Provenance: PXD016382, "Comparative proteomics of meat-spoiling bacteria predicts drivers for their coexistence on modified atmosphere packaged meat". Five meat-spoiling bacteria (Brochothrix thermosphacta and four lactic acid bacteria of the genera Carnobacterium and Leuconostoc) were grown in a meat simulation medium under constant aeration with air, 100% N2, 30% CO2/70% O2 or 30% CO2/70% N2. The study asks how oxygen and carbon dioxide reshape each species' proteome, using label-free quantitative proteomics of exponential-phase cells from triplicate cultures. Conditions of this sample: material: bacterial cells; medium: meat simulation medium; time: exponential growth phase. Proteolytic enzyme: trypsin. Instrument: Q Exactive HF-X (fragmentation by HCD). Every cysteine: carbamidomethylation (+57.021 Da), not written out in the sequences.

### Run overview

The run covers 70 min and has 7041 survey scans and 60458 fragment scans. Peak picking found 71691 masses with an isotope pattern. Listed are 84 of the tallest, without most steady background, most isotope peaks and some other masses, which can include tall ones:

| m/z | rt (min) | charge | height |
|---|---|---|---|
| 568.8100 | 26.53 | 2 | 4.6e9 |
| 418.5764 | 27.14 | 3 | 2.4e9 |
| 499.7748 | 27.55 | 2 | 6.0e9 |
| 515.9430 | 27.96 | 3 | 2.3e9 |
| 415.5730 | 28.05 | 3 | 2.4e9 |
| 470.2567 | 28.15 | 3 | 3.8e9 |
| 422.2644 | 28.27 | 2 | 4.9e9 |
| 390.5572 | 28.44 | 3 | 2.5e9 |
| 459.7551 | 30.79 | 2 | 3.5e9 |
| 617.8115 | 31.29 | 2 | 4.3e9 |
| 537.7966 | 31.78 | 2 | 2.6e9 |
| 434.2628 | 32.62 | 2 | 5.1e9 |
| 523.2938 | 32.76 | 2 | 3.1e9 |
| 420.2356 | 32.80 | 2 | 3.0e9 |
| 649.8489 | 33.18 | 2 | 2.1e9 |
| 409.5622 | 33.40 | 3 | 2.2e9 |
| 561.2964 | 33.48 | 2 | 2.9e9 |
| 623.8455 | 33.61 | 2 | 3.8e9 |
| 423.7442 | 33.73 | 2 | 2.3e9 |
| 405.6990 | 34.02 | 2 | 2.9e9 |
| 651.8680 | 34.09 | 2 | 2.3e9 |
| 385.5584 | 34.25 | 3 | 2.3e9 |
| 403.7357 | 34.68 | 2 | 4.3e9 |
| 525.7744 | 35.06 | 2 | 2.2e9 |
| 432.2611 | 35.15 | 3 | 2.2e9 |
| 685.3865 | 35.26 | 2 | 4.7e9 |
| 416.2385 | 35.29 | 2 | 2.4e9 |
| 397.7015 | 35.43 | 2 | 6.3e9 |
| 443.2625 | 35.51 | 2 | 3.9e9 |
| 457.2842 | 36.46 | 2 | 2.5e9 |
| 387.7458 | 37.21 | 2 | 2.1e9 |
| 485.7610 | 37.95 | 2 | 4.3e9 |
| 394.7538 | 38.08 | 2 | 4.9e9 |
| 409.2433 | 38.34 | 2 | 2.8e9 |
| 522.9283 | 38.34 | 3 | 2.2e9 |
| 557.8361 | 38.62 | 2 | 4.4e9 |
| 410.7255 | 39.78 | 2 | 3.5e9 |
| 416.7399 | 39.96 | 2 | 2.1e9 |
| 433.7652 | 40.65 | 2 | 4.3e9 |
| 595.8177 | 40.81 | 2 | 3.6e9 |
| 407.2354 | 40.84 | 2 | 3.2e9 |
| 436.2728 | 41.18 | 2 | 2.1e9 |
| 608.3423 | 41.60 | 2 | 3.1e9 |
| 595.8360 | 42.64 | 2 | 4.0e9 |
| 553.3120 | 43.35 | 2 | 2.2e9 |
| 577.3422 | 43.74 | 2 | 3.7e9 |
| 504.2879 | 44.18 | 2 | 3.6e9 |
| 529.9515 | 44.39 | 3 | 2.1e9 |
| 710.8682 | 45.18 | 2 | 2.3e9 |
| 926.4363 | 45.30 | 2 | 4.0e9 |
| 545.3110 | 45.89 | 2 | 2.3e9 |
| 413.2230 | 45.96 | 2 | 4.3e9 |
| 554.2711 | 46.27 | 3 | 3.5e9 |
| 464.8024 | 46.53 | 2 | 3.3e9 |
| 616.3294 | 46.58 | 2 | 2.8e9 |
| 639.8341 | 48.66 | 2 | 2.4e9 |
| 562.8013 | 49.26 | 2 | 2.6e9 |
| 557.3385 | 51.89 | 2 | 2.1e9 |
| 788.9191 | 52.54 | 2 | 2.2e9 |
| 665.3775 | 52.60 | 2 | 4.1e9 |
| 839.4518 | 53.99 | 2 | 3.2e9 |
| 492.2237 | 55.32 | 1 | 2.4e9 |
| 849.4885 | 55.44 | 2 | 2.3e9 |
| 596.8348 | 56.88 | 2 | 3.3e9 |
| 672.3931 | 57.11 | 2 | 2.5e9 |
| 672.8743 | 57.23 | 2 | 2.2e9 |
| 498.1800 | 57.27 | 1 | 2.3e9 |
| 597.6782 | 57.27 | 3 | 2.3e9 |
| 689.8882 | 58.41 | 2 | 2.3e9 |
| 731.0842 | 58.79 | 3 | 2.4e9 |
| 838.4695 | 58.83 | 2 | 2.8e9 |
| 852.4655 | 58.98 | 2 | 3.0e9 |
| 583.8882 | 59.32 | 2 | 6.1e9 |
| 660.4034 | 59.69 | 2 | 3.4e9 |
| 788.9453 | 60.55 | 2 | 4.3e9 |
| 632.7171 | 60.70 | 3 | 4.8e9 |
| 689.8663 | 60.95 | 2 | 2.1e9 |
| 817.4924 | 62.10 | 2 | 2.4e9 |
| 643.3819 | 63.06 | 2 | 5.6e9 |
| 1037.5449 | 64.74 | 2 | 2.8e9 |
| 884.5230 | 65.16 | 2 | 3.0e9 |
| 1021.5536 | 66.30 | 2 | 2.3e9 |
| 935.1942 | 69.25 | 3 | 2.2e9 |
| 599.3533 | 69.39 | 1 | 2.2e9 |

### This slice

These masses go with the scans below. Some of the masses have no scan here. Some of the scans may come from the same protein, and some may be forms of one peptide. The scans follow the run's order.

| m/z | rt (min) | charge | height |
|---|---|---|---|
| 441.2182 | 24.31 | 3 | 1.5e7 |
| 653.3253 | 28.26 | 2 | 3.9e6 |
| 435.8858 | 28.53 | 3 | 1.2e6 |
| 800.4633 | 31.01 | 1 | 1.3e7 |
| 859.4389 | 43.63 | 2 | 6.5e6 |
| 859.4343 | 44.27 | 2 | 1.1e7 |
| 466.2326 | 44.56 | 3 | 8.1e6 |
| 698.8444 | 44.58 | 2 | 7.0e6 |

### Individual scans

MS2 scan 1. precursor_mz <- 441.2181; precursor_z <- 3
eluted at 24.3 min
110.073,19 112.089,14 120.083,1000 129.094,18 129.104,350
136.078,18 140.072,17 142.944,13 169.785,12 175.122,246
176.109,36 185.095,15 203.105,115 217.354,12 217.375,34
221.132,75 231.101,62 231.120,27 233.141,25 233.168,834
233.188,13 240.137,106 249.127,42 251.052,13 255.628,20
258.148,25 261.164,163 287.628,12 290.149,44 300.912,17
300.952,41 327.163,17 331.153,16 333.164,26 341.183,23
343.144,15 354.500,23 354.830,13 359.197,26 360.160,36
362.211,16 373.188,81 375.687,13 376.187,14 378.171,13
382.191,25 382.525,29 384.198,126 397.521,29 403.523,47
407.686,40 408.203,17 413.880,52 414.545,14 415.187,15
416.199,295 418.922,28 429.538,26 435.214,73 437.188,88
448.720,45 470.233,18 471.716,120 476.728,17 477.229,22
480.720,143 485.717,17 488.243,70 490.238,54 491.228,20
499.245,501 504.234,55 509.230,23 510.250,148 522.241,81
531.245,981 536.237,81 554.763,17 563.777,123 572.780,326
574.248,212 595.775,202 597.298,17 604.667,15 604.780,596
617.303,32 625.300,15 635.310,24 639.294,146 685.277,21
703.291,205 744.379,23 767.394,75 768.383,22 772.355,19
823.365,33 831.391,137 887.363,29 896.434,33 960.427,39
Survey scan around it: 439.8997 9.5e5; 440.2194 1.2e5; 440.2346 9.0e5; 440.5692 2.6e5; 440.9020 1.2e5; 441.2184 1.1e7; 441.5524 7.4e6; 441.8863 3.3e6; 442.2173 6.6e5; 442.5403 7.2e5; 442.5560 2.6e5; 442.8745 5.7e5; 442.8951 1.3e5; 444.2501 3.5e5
Best match: LFTEKEHM(ox)DR, confident, 99%
Labelled peaks: 110.073: H immonium, 112.089: R-NH3 immonium, 120.083: F immonium, 175.122: y1, 203.105: int TE-CO, 221.132: int FT-CO, 231.101: int TE, 233.168: a2, 240.137: int EK-H2O, 249.127: int FT, 255.628: y4-CH4SO++, 258.148: int EK, 261.164: b2, 287.628: y4++, 290.149: y2, 343.144: y5-H2O++, 354.500: y8+++, 359.197: int TEK, 360.160: int FTE-H2O, 362.211: b3, 373.188: y3-CH4SO, 378.171: int FTE, 384.198: y6-CH4SO++, 403.523: y9+++, 407.686: y6-NH3++, 416.199: y6++, 435.214: p-H2O+++, 437.188: y3, 448.720: y7-CH4SO++, 471.716: y7-H2O++, 480.720: y7++, 488.243: int TEKE, 499.245: y8-CH4SO++, 510.250: y4-CH4SO, 522.241: y8-H2O++, 531.245: y8++, 572.780: y9-CH4SO++, 574.248: y4, 595.775: y9-H2O++, 604.780: y9++, 639.294: y5-CH4SO, 685.277: y5-H2O, 703.291: y5, 767.394: y6-CH4SO, 831.391: y6, 896.434: y7-CH4SO, 960.427: y7

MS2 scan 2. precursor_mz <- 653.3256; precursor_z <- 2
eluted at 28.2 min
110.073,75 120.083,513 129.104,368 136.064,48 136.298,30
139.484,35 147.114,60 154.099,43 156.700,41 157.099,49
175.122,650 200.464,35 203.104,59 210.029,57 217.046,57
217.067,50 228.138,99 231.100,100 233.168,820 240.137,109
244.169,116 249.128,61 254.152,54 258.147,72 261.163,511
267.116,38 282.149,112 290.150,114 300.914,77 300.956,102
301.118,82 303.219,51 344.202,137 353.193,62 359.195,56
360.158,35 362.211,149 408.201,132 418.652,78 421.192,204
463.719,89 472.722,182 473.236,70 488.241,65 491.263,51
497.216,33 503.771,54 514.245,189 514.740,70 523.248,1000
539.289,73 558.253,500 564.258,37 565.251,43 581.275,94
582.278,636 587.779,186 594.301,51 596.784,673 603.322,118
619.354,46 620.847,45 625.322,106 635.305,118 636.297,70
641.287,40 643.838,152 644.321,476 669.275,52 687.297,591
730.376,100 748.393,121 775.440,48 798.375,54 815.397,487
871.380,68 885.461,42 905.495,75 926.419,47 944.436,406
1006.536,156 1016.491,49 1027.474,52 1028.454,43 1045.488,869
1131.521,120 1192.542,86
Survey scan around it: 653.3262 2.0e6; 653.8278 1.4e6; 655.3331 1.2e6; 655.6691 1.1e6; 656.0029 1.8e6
Compared with scan 1, this peptide measures about 16.00 Da lighter. The peaks in common include scan 1's b2, b3, y1 and y2. Moved by the same mass, divided by the ion's charge: that scan's y3 to 421.192, y4 to 558.253, y5 to 687.297, y6 to 815.397, y6++ to 408.201.
Best match: LFTEKEHMDR, confident, 99%
Labelled peaks: 110.073: H immonium, 120.083: F immonium, 175.122: y1, 203.104: int TE-CO, 231.100: int TE, 233.168: a2, 240.137: int EK-H2O, 249.128: int FT, 258.147: int EK, 261.163: b2, 290.150: y2, 344.202: b3-H2O, 359.195: int TEK, 362.211: b3, 408.201: y6++, 421.192: y3, 463.719: y7-H2O++, 472.722: y7++, 488.241: int TEKE, 514.245: y8-H2O++, 514.740: y8-NH3++, 523.248: y8++, 558.253: y4, 587.779: y9-H2O++, 596.784: y9++, 619.354: b5, 644.321: p-H2O++, 687.297: y5, 748.393: b6, 815.397: y6, 885.461: b7, 926.419: y7-H2O, 944.436: y7, 1016.491: b8, 1027.474: y8-H2O, 1028.454: y8-NH3, 1045.488: y8, 1131.521: b9

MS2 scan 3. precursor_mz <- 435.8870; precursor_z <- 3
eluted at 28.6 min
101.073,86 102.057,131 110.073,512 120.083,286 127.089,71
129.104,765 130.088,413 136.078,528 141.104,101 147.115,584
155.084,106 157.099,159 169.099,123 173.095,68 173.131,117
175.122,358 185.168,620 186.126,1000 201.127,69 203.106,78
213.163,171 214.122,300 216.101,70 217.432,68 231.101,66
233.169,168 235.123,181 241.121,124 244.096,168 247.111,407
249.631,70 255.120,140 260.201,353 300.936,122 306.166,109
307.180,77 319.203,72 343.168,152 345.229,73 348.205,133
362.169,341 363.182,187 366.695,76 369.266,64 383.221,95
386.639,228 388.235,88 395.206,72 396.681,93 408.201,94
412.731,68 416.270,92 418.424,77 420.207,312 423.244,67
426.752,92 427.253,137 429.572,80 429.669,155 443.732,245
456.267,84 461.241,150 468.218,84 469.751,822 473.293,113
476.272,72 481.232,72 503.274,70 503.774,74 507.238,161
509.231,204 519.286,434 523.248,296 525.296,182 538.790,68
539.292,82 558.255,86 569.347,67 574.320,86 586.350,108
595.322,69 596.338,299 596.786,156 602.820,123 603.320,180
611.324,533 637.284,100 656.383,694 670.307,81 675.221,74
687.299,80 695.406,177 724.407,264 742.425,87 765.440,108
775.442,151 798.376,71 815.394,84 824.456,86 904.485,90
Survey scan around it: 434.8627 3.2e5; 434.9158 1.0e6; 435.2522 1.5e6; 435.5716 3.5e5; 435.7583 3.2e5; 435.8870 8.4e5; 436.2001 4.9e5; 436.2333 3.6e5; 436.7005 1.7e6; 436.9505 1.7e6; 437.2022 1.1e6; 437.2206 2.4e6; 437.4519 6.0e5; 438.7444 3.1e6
The same neutral mass as scan 2, in a different charge state and at about the same time. Recurring here: scan 2's y1, y4, y5, y6, y6++, y8++ and y9++.
Best match: LFTEKEHMDR, fairly confident, 90%
Labelled peaks: 102.057: E immonium, 110.073: H immonium, 120.083: F immonium, 175.122: y1, 233.169: a2, 408.201: y6++, 523.248: y8++, 558.255: y4, 596.786: y9++, 687.299: y5, 798.376: y6-NH3, 815.394: y6

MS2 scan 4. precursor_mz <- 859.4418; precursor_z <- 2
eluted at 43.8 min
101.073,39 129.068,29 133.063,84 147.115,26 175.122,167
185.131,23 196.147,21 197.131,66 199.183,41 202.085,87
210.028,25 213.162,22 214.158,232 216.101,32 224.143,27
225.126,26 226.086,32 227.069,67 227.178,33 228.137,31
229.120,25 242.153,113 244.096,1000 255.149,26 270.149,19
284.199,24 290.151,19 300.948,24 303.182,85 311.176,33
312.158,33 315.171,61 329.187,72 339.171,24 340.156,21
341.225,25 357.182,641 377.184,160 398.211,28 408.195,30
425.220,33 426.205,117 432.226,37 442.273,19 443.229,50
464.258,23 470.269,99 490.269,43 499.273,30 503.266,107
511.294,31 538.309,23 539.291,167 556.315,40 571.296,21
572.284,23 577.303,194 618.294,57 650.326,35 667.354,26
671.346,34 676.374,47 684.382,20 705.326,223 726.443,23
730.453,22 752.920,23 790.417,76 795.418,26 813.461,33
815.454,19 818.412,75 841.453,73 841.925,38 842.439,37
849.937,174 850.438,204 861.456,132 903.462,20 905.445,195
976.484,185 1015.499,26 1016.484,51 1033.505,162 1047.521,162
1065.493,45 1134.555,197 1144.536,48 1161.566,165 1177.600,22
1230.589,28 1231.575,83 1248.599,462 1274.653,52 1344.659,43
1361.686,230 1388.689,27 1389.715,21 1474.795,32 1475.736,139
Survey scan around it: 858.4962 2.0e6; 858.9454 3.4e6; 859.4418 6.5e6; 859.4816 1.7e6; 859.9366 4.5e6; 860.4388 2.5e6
Best match: QISNLQQSISDAEQR via the M+1 peak, fairly confident, 90%
Labelled peaks: 101.073: a1, 175.122: y1, 214.158: a2, 224.143: b2-H2O, 225.126: b2-NH3, 242.153: b2, 303.182: y2, 311.176: b3-H2O, 312.158: b3-NH3, 315.171: int ISN, 329.187: b3, 425.220: b4-H2O, 426.205: b4-NH3, 432.226: y3, 443.229: b4, 503.266: y4, 538.309: b5-H2O, 539.291: b5-NH3, 556.315: b5, 572.284: y10-H2O++, 618.294: y5, 667.354: b6-NH3, 684.382: b6, 705.326: y6, 795.418: b7-NH3, 818.412: y7, 849.937: p-H2O++, 850.438: p-H2O++ isotope, 905.445: y8, 1015.499: y9-H2O, 1016.484: y9-NH3, 1033.505: y9, 1144.536: y10-NH3, 1161.566: y10, 1274.653: y11, 1388.689: y12, 1475.736: y13

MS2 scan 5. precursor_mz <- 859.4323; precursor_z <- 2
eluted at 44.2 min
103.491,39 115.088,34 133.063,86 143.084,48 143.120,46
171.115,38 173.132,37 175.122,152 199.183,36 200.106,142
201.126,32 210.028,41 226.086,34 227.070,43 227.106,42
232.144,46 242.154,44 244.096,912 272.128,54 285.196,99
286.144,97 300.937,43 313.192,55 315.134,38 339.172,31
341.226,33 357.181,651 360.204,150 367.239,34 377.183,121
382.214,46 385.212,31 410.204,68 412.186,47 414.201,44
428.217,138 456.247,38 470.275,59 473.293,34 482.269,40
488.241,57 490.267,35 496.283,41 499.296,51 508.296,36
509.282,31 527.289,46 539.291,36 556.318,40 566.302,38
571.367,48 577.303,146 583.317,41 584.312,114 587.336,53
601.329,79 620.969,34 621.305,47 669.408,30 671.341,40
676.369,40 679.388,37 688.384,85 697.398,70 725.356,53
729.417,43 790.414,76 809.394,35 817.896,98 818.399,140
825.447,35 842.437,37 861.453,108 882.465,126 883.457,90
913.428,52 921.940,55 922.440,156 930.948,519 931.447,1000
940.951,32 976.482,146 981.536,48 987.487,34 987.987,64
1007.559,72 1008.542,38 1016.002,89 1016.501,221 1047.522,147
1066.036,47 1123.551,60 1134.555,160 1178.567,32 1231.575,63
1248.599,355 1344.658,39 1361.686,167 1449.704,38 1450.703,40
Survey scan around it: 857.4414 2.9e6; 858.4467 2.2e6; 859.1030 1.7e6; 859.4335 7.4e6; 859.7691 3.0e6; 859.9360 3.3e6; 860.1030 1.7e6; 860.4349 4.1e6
Best match: DQIINSADANVSISDR, confident, 99%
Labelled peaks: 175.122: y1, 226.086: b2-H2O, 227.070: b2-NH3, 244.096: b2, 339.172: b3-H2O, 357.181: b3, 377.183: y3, 490.267: y4, 556.318: a5, 566.302: b5-H2O, 577.303: y5, 584.312: b5, 671.341: b6, 676.369: y6, 725.356: b7-NH3, 790.414: y7, 861.453: y8, 976.482: y9, 1047.522: y10, 1123.551: b11-H2O, 1134.555: y11, 1231.575: y12-NH3, 1248.599: y12, 1344.658: y13-NH3, 1361.686: y13

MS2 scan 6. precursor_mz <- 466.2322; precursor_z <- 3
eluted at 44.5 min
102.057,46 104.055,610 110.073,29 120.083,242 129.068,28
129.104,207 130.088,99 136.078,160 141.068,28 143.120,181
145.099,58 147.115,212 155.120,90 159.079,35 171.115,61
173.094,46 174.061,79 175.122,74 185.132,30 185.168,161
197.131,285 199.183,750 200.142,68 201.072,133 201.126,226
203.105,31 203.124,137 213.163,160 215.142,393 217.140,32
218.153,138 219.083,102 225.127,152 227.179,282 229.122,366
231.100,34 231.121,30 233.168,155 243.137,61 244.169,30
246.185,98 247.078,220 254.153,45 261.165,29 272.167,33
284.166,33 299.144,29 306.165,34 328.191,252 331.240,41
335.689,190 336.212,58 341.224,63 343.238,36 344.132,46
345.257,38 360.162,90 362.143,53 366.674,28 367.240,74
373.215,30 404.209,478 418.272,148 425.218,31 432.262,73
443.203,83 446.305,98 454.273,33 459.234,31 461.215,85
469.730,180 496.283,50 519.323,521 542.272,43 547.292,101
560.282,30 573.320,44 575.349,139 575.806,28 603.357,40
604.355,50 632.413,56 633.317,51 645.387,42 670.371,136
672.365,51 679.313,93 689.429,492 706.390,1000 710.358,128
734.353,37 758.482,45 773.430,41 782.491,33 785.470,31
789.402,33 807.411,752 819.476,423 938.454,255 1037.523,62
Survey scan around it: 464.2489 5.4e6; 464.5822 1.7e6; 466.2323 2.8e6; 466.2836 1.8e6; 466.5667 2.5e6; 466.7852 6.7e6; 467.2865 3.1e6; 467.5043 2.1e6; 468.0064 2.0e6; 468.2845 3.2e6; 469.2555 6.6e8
Best match: MDLVMPYDREK, confident, 99%
Labelled peaks: 102.057: E immonium, 104.055: M immonium, 129.104: y1-H2O, 130.088: y1-NH3, 136.078: Y immonium, 147.115: y1, 219.083: a2, 247.078: b2, 328.191: int DLV, 360.162: b3, 404.209: y6++, 432.262: y3, 459.234: b4, 461.215: y7-NH3++, 469.730: y7++, 547.292: y4, 575.806: y9++, 633.317: y10++, 710.358: y5, 789.402: y6-H2O, 807.411: y6, 938.454: y7, 1037.523: y8
Further peaks fit a co-eluting peptide: ELGLTSIAK, 2+, precursor 466.28. Ions: 218.153: y2, 243.137: b2, 331.240: y3, 418.272: y4, 519.323: y5, 689.429: y7

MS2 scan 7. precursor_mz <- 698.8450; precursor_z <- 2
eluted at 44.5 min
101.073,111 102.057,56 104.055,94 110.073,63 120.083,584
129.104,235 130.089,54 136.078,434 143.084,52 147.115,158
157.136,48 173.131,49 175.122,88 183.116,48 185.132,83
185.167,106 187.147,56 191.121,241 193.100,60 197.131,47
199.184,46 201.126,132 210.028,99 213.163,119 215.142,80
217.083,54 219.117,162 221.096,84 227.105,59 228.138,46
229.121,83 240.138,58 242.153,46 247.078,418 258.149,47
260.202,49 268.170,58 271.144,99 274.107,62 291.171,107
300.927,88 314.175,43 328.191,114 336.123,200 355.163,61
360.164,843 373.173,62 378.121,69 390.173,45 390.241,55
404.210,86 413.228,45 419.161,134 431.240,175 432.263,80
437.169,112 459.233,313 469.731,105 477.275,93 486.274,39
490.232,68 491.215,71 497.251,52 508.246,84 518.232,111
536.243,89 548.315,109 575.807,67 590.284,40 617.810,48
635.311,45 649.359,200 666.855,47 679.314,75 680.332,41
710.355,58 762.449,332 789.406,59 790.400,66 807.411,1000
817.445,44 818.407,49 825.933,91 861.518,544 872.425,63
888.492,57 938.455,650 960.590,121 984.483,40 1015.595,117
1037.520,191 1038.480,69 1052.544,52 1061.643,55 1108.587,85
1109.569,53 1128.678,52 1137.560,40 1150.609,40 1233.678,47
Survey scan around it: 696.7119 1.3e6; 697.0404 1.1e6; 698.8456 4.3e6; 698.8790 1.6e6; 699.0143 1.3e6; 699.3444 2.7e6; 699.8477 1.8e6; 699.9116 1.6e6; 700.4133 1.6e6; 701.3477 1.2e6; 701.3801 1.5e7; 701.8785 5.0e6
Same neutral mass as scan 6, at another charge and at about the same time. Shared peaks include that scan's y3, y5, y6, y6++, y7, y7++, y8 and y9++.
Best match: MDLVMPYDREK, confident, 99%
Labelled peaks: 102.057: E immonium, 104.055: M immonium, 129.104: y1-H2O, 130.089: y1-NH3, 136.078: Y immonium, 147.115: y1, 247.078: b2, 258.149: y2-H2O, 328.191: int DLV, 360.164: b3, 404.210: y6++, 431.240: a4, 432.263: y3, 459.233: b4, 469.731: y7++, 575.807: y9++, 710.355: y5, 789.406: y6-H2O, 807.411: y6, 938.455: y7, 1037.520: y8, 1150.609: y9
Further peaks fit a co-eluting peptide: YGDTVVLTASVGSK, 2+, precursor 698.89. Ions: 221.096: b2, 291.171: y3, 336.123: b3, 390.241: y4, 477.275: y5, 536.243: b5, 548.315: y6, 635.311: b6, 649.359: y7, 762.449: y8, 861.518: y9, 960.590: y10

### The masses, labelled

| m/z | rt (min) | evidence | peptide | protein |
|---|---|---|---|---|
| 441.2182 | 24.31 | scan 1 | LFTEKEHM(ox)DR | dat |
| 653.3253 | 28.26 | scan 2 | LFTEKEHMDR | dat |
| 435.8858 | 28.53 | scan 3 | LFTEKEHMDR | dat |
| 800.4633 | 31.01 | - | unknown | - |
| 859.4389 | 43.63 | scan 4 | QISNLQQSISDAEQR via the M+1 peak | KRT1 of Homo sapiens (or a close relative), a contaminant |
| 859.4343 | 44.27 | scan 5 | DQIINSADANVSISDR | dat |
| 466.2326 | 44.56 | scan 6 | MDLVMPYDREK | dat |
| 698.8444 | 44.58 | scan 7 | MDLVMPYDREK | dat |

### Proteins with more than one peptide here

- Scans 1, 2, 3, 5, 6 and 7: 3 peptides of D-alanine aminotransferase (dat, A0A1D2L7U6). These scans cover residues 7-22, 41-50 and 58-68 of its 283 residues.